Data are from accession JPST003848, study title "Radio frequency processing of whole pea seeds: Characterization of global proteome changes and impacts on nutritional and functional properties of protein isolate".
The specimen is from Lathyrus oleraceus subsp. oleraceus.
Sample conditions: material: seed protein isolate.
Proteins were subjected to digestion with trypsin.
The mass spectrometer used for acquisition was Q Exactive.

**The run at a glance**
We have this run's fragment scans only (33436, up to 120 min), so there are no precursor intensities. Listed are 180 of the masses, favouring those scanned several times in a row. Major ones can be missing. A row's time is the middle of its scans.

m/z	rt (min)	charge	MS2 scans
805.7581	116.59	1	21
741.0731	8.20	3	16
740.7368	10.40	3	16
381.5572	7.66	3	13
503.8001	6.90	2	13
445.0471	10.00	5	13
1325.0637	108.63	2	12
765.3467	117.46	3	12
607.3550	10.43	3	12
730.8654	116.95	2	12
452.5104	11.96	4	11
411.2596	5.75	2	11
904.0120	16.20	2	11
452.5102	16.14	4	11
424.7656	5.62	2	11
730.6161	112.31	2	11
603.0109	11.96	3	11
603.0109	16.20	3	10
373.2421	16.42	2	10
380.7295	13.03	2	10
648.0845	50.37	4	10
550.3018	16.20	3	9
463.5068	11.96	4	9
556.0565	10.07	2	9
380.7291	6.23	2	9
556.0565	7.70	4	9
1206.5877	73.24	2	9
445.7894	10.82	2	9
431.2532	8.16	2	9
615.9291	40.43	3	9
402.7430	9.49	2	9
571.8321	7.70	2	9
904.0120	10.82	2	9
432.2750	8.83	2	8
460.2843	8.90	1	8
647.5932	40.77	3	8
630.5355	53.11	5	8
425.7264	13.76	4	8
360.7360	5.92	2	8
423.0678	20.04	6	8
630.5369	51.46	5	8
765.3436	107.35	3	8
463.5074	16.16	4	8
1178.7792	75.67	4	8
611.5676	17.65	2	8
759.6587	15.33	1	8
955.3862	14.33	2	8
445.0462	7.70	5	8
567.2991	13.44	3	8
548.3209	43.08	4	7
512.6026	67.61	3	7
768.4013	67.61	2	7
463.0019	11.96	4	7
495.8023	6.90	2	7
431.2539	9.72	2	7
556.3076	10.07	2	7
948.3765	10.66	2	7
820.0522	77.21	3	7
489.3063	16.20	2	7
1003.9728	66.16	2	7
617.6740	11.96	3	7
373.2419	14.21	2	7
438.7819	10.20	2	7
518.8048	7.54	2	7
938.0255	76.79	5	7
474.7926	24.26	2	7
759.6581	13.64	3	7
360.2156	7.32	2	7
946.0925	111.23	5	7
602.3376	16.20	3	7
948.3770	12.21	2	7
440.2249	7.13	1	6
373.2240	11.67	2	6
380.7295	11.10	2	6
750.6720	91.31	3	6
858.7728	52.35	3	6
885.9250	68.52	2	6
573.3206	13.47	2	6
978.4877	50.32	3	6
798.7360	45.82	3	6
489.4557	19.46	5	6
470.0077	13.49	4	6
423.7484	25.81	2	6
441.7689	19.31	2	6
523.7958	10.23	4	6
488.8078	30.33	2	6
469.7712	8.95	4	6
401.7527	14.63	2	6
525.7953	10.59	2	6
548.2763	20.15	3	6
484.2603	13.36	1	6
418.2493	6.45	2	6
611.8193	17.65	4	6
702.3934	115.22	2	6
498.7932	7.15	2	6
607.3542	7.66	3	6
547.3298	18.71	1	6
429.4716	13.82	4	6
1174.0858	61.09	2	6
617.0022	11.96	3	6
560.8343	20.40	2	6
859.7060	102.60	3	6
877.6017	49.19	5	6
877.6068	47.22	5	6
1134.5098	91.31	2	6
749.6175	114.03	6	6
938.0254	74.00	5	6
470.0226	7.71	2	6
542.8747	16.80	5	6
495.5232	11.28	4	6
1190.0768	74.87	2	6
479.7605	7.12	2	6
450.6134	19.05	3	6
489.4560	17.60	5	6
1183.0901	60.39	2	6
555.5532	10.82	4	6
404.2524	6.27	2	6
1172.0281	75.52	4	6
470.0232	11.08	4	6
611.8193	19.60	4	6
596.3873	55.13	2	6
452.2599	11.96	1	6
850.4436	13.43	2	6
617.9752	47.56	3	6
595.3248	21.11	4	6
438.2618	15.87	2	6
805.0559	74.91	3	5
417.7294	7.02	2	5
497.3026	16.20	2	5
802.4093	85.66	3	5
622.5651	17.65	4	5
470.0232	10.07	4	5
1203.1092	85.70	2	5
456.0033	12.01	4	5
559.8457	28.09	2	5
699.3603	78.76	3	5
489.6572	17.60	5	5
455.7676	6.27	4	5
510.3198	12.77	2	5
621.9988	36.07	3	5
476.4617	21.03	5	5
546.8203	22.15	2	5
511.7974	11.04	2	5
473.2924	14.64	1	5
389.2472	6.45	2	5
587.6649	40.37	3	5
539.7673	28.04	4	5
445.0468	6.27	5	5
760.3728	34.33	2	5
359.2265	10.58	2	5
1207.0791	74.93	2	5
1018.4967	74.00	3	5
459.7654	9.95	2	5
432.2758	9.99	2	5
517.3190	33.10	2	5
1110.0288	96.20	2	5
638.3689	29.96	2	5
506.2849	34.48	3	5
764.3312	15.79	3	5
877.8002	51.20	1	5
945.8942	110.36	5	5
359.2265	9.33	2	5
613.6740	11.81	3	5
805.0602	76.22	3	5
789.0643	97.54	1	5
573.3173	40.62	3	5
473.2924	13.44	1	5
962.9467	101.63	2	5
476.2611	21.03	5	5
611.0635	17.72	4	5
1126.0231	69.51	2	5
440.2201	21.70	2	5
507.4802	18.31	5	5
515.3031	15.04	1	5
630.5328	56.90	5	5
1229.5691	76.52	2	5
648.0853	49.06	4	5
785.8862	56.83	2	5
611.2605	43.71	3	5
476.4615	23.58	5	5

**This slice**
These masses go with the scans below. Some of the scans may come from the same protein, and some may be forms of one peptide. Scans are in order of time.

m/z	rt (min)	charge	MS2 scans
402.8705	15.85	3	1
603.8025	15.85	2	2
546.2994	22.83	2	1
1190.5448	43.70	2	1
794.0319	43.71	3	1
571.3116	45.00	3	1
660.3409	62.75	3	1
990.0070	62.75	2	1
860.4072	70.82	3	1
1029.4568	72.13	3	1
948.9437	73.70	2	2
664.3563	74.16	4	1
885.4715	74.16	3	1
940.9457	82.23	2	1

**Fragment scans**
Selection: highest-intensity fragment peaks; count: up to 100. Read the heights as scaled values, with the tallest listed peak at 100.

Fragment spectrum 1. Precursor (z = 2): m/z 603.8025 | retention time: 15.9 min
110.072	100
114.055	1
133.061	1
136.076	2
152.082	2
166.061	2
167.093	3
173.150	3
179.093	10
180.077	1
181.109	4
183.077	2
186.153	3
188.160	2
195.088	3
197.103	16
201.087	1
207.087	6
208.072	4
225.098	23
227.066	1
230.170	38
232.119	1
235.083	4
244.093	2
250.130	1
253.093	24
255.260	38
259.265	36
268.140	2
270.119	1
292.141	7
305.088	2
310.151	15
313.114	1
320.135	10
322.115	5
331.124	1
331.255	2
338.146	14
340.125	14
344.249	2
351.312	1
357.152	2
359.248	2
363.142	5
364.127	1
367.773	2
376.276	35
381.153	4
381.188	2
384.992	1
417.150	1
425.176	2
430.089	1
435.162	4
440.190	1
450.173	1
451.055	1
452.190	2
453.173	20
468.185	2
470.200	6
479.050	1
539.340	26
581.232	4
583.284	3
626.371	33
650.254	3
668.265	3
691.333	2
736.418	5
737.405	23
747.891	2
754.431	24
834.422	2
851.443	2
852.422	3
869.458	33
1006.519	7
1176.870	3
Best candidate: (ac)-ASHDQSYK(tmt) [99%]
From: Uncharacterized protein (KIW84_077064, A0A9D4W108)
Labelled peaks: y1 (376.28), y2 (539.34), y3 (626.37), y4 (754.43), y5 (869.46), y6 (1006.52), b1 (114.06), b2 (201.09), b3 (338.15), b4 (453.17), b5 (581.23), b6 (668.27), y1-NH3 (359.25), y4-H2O (736.42), y4-NH3 (737.41), y5-H2O (851.44), b2-H2O (183.08), b3-H2O (320.14), b4-H2O (435.16), b6-H2O (650.25), a3 (310.15), a4 (425.18), internal-SH-CO (197.10), internal-SH-H2O (207.09), internal-SH (225.10), internal-DQ (244.09), internal-HD (253.09), internal-DQS-H2O (313.11), internal-SHD-H2O (322.12), internal-DQS (331.12), internal-SHD (340.13), internal-HDQ (381.15), internal-SHDQ (468.19), Imm-H (110.07), Imm-Y (136.08), tag ion (230.17)

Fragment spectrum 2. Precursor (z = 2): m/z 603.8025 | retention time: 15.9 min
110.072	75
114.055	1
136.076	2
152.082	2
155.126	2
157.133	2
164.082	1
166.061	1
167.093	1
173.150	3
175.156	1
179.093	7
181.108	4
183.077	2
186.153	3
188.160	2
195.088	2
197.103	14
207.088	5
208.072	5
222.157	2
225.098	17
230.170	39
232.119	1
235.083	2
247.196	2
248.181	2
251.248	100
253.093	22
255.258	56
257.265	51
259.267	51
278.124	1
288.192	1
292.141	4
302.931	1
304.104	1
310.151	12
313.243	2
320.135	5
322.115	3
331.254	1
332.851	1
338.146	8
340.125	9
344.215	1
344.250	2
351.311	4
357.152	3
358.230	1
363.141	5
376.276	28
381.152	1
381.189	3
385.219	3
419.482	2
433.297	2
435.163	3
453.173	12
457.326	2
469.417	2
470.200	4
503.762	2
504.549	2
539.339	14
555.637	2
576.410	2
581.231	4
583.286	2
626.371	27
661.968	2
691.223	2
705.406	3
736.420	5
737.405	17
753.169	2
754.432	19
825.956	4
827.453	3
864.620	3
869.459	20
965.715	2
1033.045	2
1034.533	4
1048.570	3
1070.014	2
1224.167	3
The same precursor as scan 1 and at about the same time. Shared peaks include that scan's b3, b4, b5, y1, y2, y3, y4 and y5.
Best candidate: (ac)-ASHDQSYK(tmt) [99%]
From: Uncharacterized protein (KIW84_077064, A0A9D4W108)
Labelled peaks: y1 (376.28), y2 (539.34), y3 (626.37), y4 (754.43), y5 (869.46), y6(2+) (503.76), b1 (114.06), b3 (338.15), b4 (453.17), b5 (581.23), y4-H2O (736.42), y4-NH3 (737.41), b2-H2O (183.08), b3-H2O (320.14), b4-H2O (435.16), a3 (310.15), internal-SHD-H2O (322.12), internal-SHD (340.13), internal-HDQ (381.15), Imm-H (110.07), Imm-Y (136.08), tag ion (230.17)

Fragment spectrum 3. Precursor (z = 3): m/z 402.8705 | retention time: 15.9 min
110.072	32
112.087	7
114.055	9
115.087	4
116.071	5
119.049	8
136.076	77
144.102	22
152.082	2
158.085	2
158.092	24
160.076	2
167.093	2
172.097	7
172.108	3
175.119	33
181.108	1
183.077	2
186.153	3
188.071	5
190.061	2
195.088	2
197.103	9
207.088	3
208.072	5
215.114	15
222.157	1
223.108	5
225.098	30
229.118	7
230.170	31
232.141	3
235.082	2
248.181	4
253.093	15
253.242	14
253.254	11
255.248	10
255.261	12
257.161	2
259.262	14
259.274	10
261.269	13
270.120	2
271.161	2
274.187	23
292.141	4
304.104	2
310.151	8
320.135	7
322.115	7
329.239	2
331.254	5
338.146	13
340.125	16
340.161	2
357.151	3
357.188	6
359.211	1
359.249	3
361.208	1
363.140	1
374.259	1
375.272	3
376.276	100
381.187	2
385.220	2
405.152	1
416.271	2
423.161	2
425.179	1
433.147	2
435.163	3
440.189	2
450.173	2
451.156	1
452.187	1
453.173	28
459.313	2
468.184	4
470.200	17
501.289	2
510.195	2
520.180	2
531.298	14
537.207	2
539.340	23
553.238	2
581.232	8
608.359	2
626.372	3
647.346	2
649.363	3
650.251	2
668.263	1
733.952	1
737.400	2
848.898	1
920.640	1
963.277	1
Same neutral mass as scan 1, in a different charge state and at about the same time. Shared peaks include scan 1's b1, b3, b4, b5, b6, y1, y2 and y3.
Best candidate: (ac)-ASHDQSYK(tmt) [99%]
From: Uncharacterized protein (KIW84_077064, A0A9D4W108)
Labelled peaks: y1 (376.28), y2 (539.34), y3 (626.37), b1 (114.06), b3 (338.15), b4 (453.17), b5 (581.23), b6 (668.26), y1-NH3 (359.25), y3-H2O (608.36), y4-NH3 (737.40), b2-H2O (183.08), b3-H2O (320.14), b4-H2O (435.16), b6-H2O (650.25), a3 (310.15), a4 (425.18), a5 (553.24), internal-SHD-H2O (322.12), internal-SHD (340.13), internal-SHDQ (468.18), Imm-H (110.07), Imm-Y (136.08), tag ion (230.17)

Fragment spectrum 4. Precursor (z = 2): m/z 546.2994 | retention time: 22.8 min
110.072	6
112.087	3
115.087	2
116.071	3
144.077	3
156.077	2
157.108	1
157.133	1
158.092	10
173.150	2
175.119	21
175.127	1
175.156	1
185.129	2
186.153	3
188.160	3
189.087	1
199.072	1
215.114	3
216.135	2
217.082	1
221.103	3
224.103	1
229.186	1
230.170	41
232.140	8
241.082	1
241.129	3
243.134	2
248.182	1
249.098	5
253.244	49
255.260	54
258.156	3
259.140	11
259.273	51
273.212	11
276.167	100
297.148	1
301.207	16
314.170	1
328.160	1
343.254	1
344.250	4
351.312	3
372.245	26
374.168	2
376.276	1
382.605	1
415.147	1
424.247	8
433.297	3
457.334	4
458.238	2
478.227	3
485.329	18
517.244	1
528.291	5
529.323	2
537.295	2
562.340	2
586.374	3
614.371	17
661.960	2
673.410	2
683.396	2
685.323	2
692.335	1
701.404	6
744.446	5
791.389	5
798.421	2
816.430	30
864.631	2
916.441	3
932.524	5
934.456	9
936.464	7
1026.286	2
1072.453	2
Best candidate: (tmt)-AALESDTR [99%]
From: Enoyl-[acyl-carrier-protein] reductase [NADH], chloroplastic (KIW84_074015, A0A9D4VSL7)
Labelled peaks: y1 (175.12), y2 (276.17), y4 (478.23), y7 (791.39), b1 (301.21), b2 (372.25), b3 (485.33), b4 (614.37), b5 (701.40), b6 (816.43), y1-H2O (157.11), y1-NH3 (158.09), y2-H2O (258.16), y2-NH3 (259.14), y3-NH3 (374.17), b5-H2O (683.40), b6-H2O (798.42), a1 (273.21), a2 (344.25), a3 (457.33), a4 (586.37), a5 (673.41), prec-H2O(2+) (537.30), internal-AL-CO (157.13), internal-AL (185.13), internal-ES-CO (189.09), internal-ES-H2O (199.07), internal-ES (217.08), internal-LE (243.13), internal-ALE (314.17), Imm-R-NH3 (112.09), tag ion (230.17)

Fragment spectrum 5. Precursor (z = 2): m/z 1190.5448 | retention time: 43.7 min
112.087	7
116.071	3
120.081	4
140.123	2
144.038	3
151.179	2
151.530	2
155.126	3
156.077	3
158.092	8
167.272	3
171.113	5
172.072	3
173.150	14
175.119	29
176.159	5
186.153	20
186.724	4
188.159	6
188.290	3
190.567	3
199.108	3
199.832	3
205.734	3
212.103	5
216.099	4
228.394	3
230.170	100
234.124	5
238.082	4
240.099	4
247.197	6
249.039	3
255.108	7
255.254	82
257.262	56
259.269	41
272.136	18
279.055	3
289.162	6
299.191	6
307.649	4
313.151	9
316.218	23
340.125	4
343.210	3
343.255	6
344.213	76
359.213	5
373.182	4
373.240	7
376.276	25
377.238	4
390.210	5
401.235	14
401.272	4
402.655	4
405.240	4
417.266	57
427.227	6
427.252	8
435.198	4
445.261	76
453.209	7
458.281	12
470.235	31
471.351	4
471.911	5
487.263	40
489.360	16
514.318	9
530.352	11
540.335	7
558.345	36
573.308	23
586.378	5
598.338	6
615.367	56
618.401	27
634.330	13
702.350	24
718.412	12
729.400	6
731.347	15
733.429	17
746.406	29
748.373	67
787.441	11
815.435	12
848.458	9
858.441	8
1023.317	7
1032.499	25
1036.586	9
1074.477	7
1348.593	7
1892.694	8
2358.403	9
Best candidate: (tmt)-NTLGMGNDEQNNDNFPTNR [99%]
From: Uncharacterized protein (KIW84_077064, A0A9D4W108)
Labelled peaks: y1 (175.12), y2 (289.16), y3 (390.21), y4 (487.26), y5 (634.33), y6 (748.37), y11 (1348.59), b1 (344.21), b2 (445.26), b3 (558.35), b4 (615.37), b5 (746.41), b8 (1032.50), y1-NH3 (158.09), y2-NH3 (272.14), y3-NH3 (373.18), y4-NH3 (470.24), y6-NH3 (731.35), b2-H2O (427.25), b3-H2O (540.34), b4-NH3 (598.34), a1 (316.22), a2 (417.27), a3 (530.35), a5 (718.41), internal-LG (171.11), internal-GN (172.07), internal-PT (199.11), internal-TN (216.10), internal-PTN (313.15), Imm-R-NH3 (112.09), Imm-F (120.08), tag ion (230.17)

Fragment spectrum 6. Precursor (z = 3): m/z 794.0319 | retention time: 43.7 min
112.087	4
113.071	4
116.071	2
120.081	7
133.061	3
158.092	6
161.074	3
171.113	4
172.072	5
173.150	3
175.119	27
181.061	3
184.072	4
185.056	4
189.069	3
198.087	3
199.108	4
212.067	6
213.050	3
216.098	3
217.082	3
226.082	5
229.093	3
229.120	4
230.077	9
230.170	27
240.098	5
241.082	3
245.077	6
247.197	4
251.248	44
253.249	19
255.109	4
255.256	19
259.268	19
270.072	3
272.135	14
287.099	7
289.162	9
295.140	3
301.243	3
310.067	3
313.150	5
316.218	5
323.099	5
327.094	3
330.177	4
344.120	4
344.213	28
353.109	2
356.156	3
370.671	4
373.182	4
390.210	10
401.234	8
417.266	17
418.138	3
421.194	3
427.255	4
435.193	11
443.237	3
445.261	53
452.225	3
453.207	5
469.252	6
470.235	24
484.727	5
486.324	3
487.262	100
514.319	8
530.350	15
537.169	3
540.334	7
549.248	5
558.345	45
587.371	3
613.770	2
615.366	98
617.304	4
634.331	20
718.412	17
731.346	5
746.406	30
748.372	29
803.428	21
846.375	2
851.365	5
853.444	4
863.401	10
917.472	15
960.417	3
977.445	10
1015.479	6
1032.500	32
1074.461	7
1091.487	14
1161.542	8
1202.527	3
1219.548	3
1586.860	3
Same neutral mass as scan 5, in a different charge state and at about the same time. The peaks in common include that scan's b5, b8, y1, y2, y3, y4, y5 and y6.
Best candidate: (tmt)-NTLGMGNDEQNNDNFPTNR [99%]
From: Uncharacterized protein (KIW84_077064, A0A9D4W108)
Labelled peaks: y1 (175.12), y2 (289.16), y3 (390.21), y4 (487.26), y5 (634.33), y6 (748.37), y7 (863.40), y8 (977.45), y9 (1091.49), y10 (1219.55), b1 (344.21), b2 (445.26), b3 (558.35), b4 (615.37), b5 (746.41), b6 (803.43), b7 (917.47), b8 (1032.50), b9 (1161.54), y1-NH3 (158.09), y2-NH3 (272.14), y3-NH3 (373.18), y4-H2O (469.25), y4-NH3 (470.24), y5-NH3 (617.30), y6-NH3 (731.35), y7-NH3 (846.38), y8-NH3 (960.42), y9-NH3 (1074.46), y10-NH3 (1202.53), b2-H2O (427.26), b3-H2O (540.33), b8-NH3 (1015.48), a1 (316.22), a2 (417.27), a3 (530.35), a4 (587.37), a5 (718.41), internal-GM-CO (161.07), internal-LG (171.11), internal-GN (172.07), internal-GM (189.07), internal-TN-H2O (198.09), internal-PT (199.11), internal-TN (216.10), internal-DE-CO (217.08), internal-NN (229.09), internal-ND (230.08), internal-DE (245.08), internal-GND (287.10), internal-PTN-H2O (295.14), internal-PTN (313.15), internal-NND (344.12), internal-MGND (418.14), Imm-R-NH3 (112.09), Imm-F (120.08), tag ion (230.17)

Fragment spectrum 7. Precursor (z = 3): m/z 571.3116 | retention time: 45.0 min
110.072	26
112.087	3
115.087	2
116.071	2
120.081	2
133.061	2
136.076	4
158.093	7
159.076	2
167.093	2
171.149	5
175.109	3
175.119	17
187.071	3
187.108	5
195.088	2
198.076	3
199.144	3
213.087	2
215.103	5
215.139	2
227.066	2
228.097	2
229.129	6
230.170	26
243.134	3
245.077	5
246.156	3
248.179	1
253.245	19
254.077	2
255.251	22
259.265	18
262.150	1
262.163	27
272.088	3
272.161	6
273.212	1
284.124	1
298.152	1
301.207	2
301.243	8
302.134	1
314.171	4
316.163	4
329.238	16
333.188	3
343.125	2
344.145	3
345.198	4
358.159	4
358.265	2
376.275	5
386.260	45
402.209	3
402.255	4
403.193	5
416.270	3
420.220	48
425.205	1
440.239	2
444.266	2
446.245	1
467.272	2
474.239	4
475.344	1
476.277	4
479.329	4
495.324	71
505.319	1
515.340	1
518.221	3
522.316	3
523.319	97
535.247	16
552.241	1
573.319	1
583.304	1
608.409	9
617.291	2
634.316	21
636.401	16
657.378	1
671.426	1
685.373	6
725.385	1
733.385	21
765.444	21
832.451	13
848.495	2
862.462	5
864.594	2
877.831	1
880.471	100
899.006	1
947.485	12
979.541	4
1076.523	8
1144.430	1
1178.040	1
Best candidate: (tmt)-VGHIEDVVVDSSAR [99%]
From: Glucosamine 6-phosphate N-acetyltransferase (KIW84_031330, A0A9D5B071)
Labelled peaks: y1 (175.12), y2 (246.16), y3 (333.19), y4 (420.22), y5 (535.25), y6 (634.32), y7 (733.39), y8 (832.45), y9 (947.49), y9(2+) (474.24), y10 (1076.52), b1 (329.24), b2 (386.26), b3 (523.32), b3(2+) (262.16), b4 (636.40), b5 (765.44), b6 (880.47), b7 (979.54), y1-NH3 (158.09), y2-NH3 (229.13), y3-NH3 (316.16), y4-H2O (402.21), y4-NH3 (403.19), y5-NH3 (518.22), y6-NH3 (617.29), b6-H2O (862.46), a1 (301.24), a2 (358.27), a3 (495.32), a4 (608.41), internal-SA (159.08), internal-GH-CO (167.09), internal-VV-CO (171.15), internal-DV-CO (187.11), internal-GH (195.09), internal-VV (199.14), internal-DV (215.10), internal-IE-CO (215.14), internal-ED-H2O (227.07), internal-IE (243.13), internal-ED (245.08), internal-VDS-H2O (284.12), internal-VDS (302.13), internal-DVV (314.17), internal-EDV (344.15), internal-IED (358.16), Imm-H (110.07), Imm-R-NH3 (112.09), tag ion (230.17)

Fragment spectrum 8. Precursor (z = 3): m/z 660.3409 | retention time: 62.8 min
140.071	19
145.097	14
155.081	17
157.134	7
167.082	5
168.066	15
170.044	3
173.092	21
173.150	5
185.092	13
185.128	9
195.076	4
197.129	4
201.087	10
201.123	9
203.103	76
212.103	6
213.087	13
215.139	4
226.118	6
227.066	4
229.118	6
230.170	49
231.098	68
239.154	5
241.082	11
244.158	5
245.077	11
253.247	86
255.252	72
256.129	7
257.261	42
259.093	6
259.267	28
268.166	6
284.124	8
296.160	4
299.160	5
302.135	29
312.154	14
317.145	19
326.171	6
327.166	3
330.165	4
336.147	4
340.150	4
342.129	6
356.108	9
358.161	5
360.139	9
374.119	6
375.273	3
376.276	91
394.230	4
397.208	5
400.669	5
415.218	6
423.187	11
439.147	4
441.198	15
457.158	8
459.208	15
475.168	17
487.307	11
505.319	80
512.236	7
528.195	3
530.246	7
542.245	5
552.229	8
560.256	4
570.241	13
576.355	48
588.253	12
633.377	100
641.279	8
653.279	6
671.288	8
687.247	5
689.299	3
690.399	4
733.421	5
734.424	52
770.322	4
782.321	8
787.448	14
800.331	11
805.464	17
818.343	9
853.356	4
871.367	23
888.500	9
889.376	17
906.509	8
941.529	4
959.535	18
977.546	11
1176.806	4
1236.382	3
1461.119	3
Best candidate: TEEDLTEAIATATGAEK(tmt) [99%]
From: Pyruvate decarboxylase 1 (PDC1, P51850)
Labelled peaks: y1 (376.28), y2 (505.32), y3 (576.36), y4 (633.38), y5 (734.42), y6 (805.46), y7 (906.51), y8 (977.55), b2 (231.10), b3 (360.14), b4 (475.17), b5 (588.25), b6 (689.30), b7 (818.34), b8 (889.38), y2-H2O (487.31), y2-H2O(2+) (244.16), y6-H2O (787.45), y6-H2O(2+) (394.23), y7-H2O (888.50), y8-H2O (959.54), b2-H2O (213.09), b3-H2O (342.13), b4-H2O (457.16), b5-H2O (570.24), b6-H2O (671.29), b7-H2O (800.33), b8-H2O (871.37), a2 (203.10), a5 (560.26), internal-AT-CO (145.10), internal-AT-H2O (155.08), internal-AI-CO (157.13), internal-AT (173.09), internal-AI (185.13), internal-LT-H2O (197.13), internal-EA (201.09), internal-DL-CO (201.12), internal-LT (215.14), internal-ED-H2O (227.07), internal-DL (229.12), internal-EE-H2O (241.08), internal-ED (245.08), internal-EE (259.09), internal-TEA-H2O (284.12), internal-TEA (302.14), internal-DLT-H2O (312.15), internal-DLT (330.17), internal-EDL-H2O (340.15), internal-EED-H2O (356.11), internal-EDL (358.16), internal-EED (374.12), internal-LTEA (415.22), internal-EDLT (459.21), tag ion (230.17)

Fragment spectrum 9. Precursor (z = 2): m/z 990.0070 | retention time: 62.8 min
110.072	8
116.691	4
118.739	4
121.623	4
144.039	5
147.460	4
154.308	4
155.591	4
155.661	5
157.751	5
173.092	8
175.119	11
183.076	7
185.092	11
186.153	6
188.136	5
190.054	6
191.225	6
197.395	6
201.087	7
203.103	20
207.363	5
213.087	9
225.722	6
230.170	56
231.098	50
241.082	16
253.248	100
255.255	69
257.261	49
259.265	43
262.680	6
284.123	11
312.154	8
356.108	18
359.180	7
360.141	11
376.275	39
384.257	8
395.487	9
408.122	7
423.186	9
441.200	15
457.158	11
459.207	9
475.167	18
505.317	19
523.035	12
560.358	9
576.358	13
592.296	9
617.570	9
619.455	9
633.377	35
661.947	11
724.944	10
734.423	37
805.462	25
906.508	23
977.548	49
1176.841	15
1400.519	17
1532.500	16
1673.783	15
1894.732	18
Same neutral mass as scan 8, at another charge and at about the same time. Shared peaks include that scan's y1, y2, y3, y4, y5, y6, y7 and y8.
Best candidate: TEEDLTEAIATATGAEK(tmt) [99%]
From: Pyruvate decarboxylase 1 (PDC1, P51850)
Labelled peaks: y1 (376.28), y2 (505.32), y3 (576.36), y4 (633.38), y5 (734.42), y6 (805.46), y7 (906.51), y8 (977.55), b2 (231.10), b3 (360.14), b4 (475.17), b2-H2O (213.09), b4-H2O (457.16), a2 (203.10), internal-EDLT (459.21), tag ion (230.17)

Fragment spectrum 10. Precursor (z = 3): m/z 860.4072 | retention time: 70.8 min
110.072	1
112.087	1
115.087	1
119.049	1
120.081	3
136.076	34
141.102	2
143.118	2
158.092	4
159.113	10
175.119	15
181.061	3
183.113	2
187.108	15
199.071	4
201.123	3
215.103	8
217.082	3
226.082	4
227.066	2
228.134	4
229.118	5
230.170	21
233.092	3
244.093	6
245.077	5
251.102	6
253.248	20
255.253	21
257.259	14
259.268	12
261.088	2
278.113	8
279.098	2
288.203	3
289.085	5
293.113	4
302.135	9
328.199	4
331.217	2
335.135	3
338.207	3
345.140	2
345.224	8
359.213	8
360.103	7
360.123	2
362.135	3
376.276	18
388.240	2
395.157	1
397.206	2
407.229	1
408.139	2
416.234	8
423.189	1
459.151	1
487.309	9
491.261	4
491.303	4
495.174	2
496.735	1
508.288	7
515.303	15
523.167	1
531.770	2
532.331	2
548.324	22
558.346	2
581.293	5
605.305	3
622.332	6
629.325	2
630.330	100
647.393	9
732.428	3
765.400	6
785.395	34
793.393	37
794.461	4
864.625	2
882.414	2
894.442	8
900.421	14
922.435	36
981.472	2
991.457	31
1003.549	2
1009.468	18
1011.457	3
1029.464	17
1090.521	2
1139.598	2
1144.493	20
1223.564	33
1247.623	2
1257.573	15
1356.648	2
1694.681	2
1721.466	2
Best candidate: (tmt)-EGVDYESVDVLDEDYNYGLR [99%]
From: Bifunctional monothiol glutaredoxin-S16 (KIW84_076692, A0A9D4VYI3)
Labelled peaks: y1 (175.12), y2 (288.20), y3 (345.22), y4 (508.29), y5 (622.33), y6 (785.40), y7 (900.42), y8 (1029.46), y9 (1144.49), y10 (1257.57), y11 (1356.65), b1 (359.21), b2 (416.23), b3 (515.30), b4 (630.33), b5 (793.39), b6 (922.44), b7 (1009.47), b9 (1223.56), y1-NH3 (158.09), y3-NH3 (328.20), y4-NH3 (491.26), y5-NH3 (605.31), y7-H2O (882.41), y8-H2O (1011.46), b7-H2O (991.46), b8-H2O (1090.52), a1 (331.22), a2 (388.24), a3 (487.31), a5 (765.40), a6 (894.44), a7 (981.47), internal-SV-CO (159.11), internal-SV (187.11), internal-ES-H2O (199.07), internal-LD-CO (201.12), internal-VD (215.10), internal-ES (217.08), internal-DE-H2O (227.07), internal-LD (229.12), internal-DE (245.08), internal-DY-CO (251.10), internal-YN (278.11), internal-DY (279.10), internal-YE (293.11), internal-SVD (302.14), internal-NYG (335.14), internal-DED (360.10), internal-DYE (408.14), internal-DYES (495.17), internal-DEDY (523.17), Imm-R-NH3 (112.09), Imm-Y (136.08), tag ion (230.17)

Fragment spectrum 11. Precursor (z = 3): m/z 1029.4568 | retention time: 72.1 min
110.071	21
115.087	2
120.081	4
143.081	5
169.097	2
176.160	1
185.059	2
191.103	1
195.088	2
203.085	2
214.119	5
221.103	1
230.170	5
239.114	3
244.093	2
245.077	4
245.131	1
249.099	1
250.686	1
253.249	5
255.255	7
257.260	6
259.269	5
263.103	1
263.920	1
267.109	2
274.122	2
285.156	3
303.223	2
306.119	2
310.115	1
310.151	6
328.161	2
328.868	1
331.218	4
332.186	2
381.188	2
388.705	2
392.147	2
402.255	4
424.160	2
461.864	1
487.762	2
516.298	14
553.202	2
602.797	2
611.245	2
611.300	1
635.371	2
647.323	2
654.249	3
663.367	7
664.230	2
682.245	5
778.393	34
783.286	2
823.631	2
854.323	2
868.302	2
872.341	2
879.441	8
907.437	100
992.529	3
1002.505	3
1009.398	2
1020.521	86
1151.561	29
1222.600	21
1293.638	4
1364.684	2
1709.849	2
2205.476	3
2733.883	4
Best candidate: (tmt)-TANFDELMAAAAAAAENGEHGDNEEHTA [99%]
From: DNA/RNA-binding protein Alba-like domain-containing protein (KIW84_077050, A0A9D5A237)
Labelled peaks: y2 (191.10), y3 (328.16), y8 (872.34), y9 (1009.40), b1 (331.22), b2 (402.26), b3 (516.30), b4 (663.37), b5 (778.39), b6 (907.44), b7 (1020.52), b8 (1151.56), b9 (1222.60), b10 (1293.64), b11 (1364.68), y3-H2O (310.15), y8-H2O (854.32), b7-H2O (1002.51), a1 (303.22), a4 (635.37), a6 (879.44), a7 (992.53), internal-AA-CO (115.09), internal-AA (143.08), internal-HG (195.09), internal-MA (203.09), internal-AAA (214.12), internal-HT-H2O (221.10), internal-HT (239.11), internal-EN (244.09), internal-DE (245.08), internal-LM (245.13), internal-EH-H2O (249.10), internal-FD (263.10), internal-EH (267.11), internal-MAA (274.12), internal-AAAA (285.16), internal-HGD (310.12), internal-FDE (392.15), internal-HGDN (424.16), Imm-H (110.07), Imm-F (120.08), tag ion (230.17)

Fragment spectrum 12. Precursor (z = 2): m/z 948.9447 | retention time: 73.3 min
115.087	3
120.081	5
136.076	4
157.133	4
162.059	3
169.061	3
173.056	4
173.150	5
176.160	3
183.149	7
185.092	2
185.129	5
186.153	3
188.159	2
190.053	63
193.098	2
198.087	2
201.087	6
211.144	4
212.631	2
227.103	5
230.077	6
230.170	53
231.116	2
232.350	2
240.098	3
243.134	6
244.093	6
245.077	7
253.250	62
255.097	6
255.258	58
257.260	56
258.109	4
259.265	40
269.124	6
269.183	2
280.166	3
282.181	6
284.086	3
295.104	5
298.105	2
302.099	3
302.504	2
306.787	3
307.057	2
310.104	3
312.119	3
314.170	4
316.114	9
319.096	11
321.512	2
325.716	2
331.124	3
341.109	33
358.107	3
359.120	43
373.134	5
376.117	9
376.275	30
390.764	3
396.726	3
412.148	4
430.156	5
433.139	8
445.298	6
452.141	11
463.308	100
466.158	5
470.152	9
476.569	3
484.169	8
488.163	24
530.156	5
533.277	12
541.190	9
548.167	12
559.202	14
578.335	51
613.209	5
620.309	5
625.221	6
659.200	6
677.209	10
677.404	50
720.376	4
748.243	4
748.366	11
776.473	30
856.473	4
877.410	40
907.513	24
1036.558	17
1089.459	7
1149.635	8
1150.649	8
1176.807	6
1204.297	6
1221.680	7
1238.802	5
Best candidate: (ac)-M(ox)EGGDEALEMVVDSK(tmt) [99%]
From: Nascent polypeptide-associated complex subunit alpha-like UBA domain-containing protein (KIW84_014436, A0A9D5GZB1)
Labelled peaks: y1 (376.28), y2 (463.31), y3 (578.34), y4 (677.40), y5 (776.47), y6 (907.51), y7 (1036.56), y8 (1149.64), b1 (190.05), b2 (319.10), b3 (376.12), b4 (433.14), b5 (548.17), b6 (677.21), b7 (748.24), y2-H2O (445.30), b2-CH4SO (255.10), b3-CH4SO (312.12), b3-H2O (358.11), b5-CH4SO (484.17), b5-H2O (530.16), b6-CH4SO (613.21), b6-H2O (659.20), a1 (162.06), internal-GGD (230.08), internal-EGG (244.09), internal-GDE-H2O (284.09), internal-DEA-H2O (298.11), internal-GDE (302.10), internal-EAL (314.17), internal-DEA (316.11), internal-EGGD (359.12), internal-GDEA (373.13), tag ion (230.17)

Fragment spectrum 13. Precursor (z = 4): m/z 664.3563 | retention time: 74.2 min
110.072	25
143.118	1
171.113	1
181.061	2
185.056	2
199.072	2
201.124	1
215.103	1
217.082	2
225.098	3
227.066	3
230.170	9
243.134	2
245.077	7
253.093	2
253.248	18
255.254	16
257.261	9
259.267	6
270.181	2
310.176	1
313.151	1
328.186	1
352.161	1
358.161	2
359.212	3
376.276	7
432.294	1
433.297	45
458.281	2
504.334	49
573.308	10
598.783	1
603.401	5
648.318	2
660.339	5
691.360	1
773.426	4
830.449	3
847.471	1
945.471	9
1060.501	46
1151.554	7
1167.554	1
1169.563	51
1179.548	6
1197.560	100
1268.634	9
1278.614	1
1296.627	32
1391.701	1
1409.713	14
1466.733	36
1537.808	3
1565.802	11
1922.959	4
Best candidate: (tmt)-EVDSLGDDHVIGVIEDEVAGK(tmt) [99%]
From: Glucosamine 6-phosphate N-acetyltransferase (KIW84_031330, A0A9D5B071)
Labelled peaks: y1 (376.28), y2 (433.30), y3 (504.33), y4 (603.40), y6 (847.47), b1 (359.21), b2 (458.28), b3 (573.31), b4 (660.34), b5 (773.43), b6 (830.45), b7 (945.47), b8 (1060.50), b9 (1197.56), b10 (1296.63), b11 (1409.71), b12 (1466.73), b13 (1565.80), b16 (1922.96), b9-H2O (1179.55), b10-H2O (1278.61), b11-H2O (1391.70), a9 (1169.56), a10 (1268.63), a13 (1537.81), internal-LG-CO (143.12), internal-LG (171.11), internal-SL (201.12), internal-VD (215.10), internal-ED-CO (217.08), internal-DH-CO (225.10), internal-ED-H2O (227.07), internal-IE (243.13), internal-ED (245.08), internal-DH (253.09), internal-VIG (270.18), internal-DHV (352.16), internal-IED (358.16), Imm-H (110.07), tag ion (230.17)

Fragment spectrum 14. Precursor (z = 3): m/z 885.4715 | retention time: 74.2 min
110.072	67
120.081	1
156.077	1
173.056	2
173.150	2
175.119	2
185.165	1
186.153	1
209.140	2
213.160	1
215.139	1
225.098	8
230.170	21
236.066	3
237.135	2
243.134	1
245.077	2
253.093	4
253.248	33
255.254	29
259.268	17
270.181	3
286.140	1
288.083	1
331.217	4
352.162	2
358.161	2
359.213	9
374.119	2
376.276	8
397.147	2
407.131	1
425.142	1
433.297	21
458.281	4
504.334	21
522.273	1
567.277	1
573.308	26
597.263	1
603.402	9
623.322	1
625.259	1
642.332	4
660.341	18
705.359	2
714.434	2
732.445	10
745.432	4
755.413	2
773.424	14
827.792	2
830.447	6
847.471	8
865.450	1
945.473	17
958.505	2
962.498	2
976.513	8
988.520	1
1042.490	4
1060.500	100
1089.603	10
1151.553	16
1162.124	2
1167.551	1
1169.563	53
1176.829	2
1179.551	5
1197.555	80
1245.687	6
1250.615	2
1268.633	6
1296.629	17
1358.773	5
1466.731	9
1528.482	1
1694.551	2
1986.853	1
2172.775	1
Same neutral mass as scan 13, in a different charge state and at about the same time. Shared peaks include that scan's b9, b10, b12, y1, y2, y3, y4 and y6.
Best candidate: (tmt)-EVDSLGDDHVIGVIEDEVAGK(tmt) [99%]
From: Glucosamine 6-phosphate N-acetyltransferase (KIW84_031330, A0A9D5B071)
Labelled peaks: y1 (376.28), y2 (433.30), y3 (504.33), y4 (603.40), y5 (732.45), y6 (847.47), y7 (976.51), y8 (1089.60), y10 (1245.69), y11 (1358.77), b1 (359.21), b2 (458.28), b3 (573.31), b4 (660.34), b5 (773.42), b6 (830.45), b7 (945.47), b8 (1060.50), b9 (1197.56), b10 (1296.63), b11(2+) (705.36), b12 (1466.73), y5-H2O (714.43), y7-H2O (958.51), b4-H2O (642.33), b5-H2O (755.41), b8-H2O (1042.49), b9-H2O (1179.55), a1 (331.22), a5 (745.43), a9 (1169.56), a10 (1268.63), internal-GD (173.06), internal-VI-CO (185.17), internal-HV-CO (209.14), internal-VI (213.16), internal-IE-CO (215.14), internal-DH-CO (225.10), internal-HV (237.14), internal-IE (243.13), internal-ED (245.08), internal-DH (253.09), internal-VIG (270.18), internal-LGD (286.14), internal-GDD (288.08), internal-DHV (352.16), internal-IED (358.16), internal-EDE (374.12), internal-GDDH (425.14), Imm-H (110.07), tag ion (230.17)

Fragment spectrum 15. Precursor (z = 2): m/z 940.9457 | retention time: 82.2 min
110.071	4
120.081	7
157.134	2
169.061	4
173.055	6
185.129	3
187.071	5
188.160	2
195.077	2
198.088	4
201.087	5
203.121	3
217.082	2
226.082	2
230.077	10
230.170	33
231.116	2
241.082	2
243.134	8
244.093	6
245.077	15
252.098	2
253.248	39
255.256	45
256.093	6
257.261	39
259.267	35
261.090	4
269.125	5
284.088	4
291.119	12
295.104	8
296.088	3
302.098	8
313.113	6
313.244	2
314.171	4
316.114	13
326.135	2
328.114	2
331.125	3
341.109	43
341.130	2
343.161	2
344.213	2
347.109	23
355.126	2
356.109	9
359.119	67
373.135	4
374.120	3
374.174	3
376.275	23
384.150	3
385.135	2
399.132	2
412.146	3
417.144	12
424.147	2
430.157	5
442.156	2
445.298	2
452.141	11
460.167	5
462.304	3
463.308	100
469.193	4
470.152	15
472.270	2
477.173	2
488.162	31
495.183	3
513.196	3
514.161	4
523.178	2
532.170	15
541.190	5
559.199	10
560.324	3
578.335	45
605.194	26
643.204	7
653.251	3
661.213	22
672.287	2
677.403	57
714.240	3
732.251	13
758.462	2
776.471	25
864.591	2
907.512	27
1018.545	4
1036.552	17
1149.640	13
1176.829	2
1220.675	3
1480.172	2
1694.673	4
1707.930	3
Relative to scan 12, this peptide measures about 16.00 Da lighter. Shared peaks include scan 12's y1, y2, y3, y4, y5, y6, y7 and y8. Moved by the same mass: scan 12's b4 to 417.14, b5 to 532.17, b6 to 661.21, b7 to 732.25.
Best candidate: (ac)-MEGGDEALEMVVDSK(tmt) [99%]
From: Nascent polypeptide-associated complex subunit alpha-like UBA domain-containing protein (KIW84_014436, A0A9D5GZB1)
Labelled peaks: y1 (376.28), y2 (463.31), y3 (578.34), y4 (677.40), y5 (776.47), y6 (907.51), y7 (1036.55), y8 (1149.64), y9 (1220.68), b4 (417.14), b5 (532.17), b6 (661.21), b7 (732.25), y2-H2O (445.30), y3-H2O (560.32), y5-H2O (758.46), y7-H2O (1018.55), b4-H2O (399.13), b5-H2O (514.16), b6-H2O (643.20), b7-H2O (714.24), internal-EGG-H2O (226.08), internal-GGD (230.08), internal-EGG (244.09), internal-GDE-H2O (284.09), internal-GDE (302.10), internal-EAL (314.17), internal-DEA (316.11), internal-EGGD (359.12), internal-GDEA (373.14), internal-LEM (374.17), tag ion (230.17)

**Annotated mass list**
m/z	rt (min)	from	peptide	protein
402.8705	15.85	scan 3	(ac)-ASHDQSYK(tmt)	Uncharacterized protein (A0A9D4W108)
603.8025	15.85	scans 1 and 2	(ac)-ASHDQSYK(tmt)	Uncharacterized protein (A0A9D4W108)
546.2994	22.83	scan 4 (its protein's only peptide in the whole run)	(tmt)-AALESDTR	Enoyl-[acyl-carrier-protein] reductase [NADH], chloroplastic (A0A9D4VSL7) (rests on one peptide)
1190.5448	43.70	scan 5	(tmt)-NTLGMGNDEQNNDNFPTNR	Uncharacterized protein (A0A9D4W108)
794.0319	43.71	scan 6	(tmt)-NTLGMGNDEQNNDNFPTNR	Uncharacterized protein (A0A9D4W108)
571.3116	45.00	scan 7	(tmt)-VGHIEDVVVDSSAR	Glucosamine 6-phosphate N-acetyltransferase (A0A9D5B071)
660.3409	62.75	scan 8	TEEDLTEAIATATGAEK(tmt)	PDC1
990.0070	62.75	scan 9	TEEDLTEAIATATGAEK(tmt)	PDC1
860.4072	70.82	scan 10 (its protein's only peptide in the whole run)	(tmt)-EGVDYESVDVLDEDYNYGLR	Bifunctional monothiol glutaredoxin-S16 (A0A9D4VYI3) (rests on one peptide)
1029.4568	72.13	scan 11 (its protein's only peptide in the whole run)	(tmt)-TANFDELMAAAAAAAENGEHGDNEEHTA	DNA/RNA-binding protein Alba-like domain-containing protein (A0A9D5A237) (rests on one peptide)
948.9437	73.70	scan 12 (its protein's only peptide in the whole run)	(ac)-M(ox)EGGDEALEMVVDSK(tmt)	Nascent polypeptide-associated complex subunit alpha-like UBA domain-containing protein (A0A9D5GZB1) (rests on one peptide)
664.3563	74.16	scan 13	(tmt)-EVDSLGDDHVIGVIEDEVAGK(tmt)	Glucosamine 6-phosphate N-acetyltransferase (A0A9D5B071)
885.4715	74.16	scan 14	(tmt)-EVDSLGDDHVIGVIEDEVAGK(tmt)	Glucosamine 6-phosphate N-acetyltransferase (A0A9D5B071)
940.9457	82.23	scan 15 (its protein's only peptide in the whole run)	(ac)-MEGGDEALEMVVDSK(tmt)	Nascent polypeptide-associated complex subunit alpha-like UBA domain-containing protein (A0A9D5GZB1) (rests on one peptide)

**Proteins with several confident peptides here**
- Scans 1, 2, 3, 5 and 6: 2 peptides of Uncharacterized protein (KIW84_077064, A0A9D4W108). These scans cover residues 2-9 and 125-143 of its 144 residues.
- Scans 7, 13 and 14: 2 peptides of Glucosamine 6-phosphate N-acetyltransferase (KIW84_031330, A0A9D5B071). These scans cover residues 47-67 and 87-100 of its 153 residues.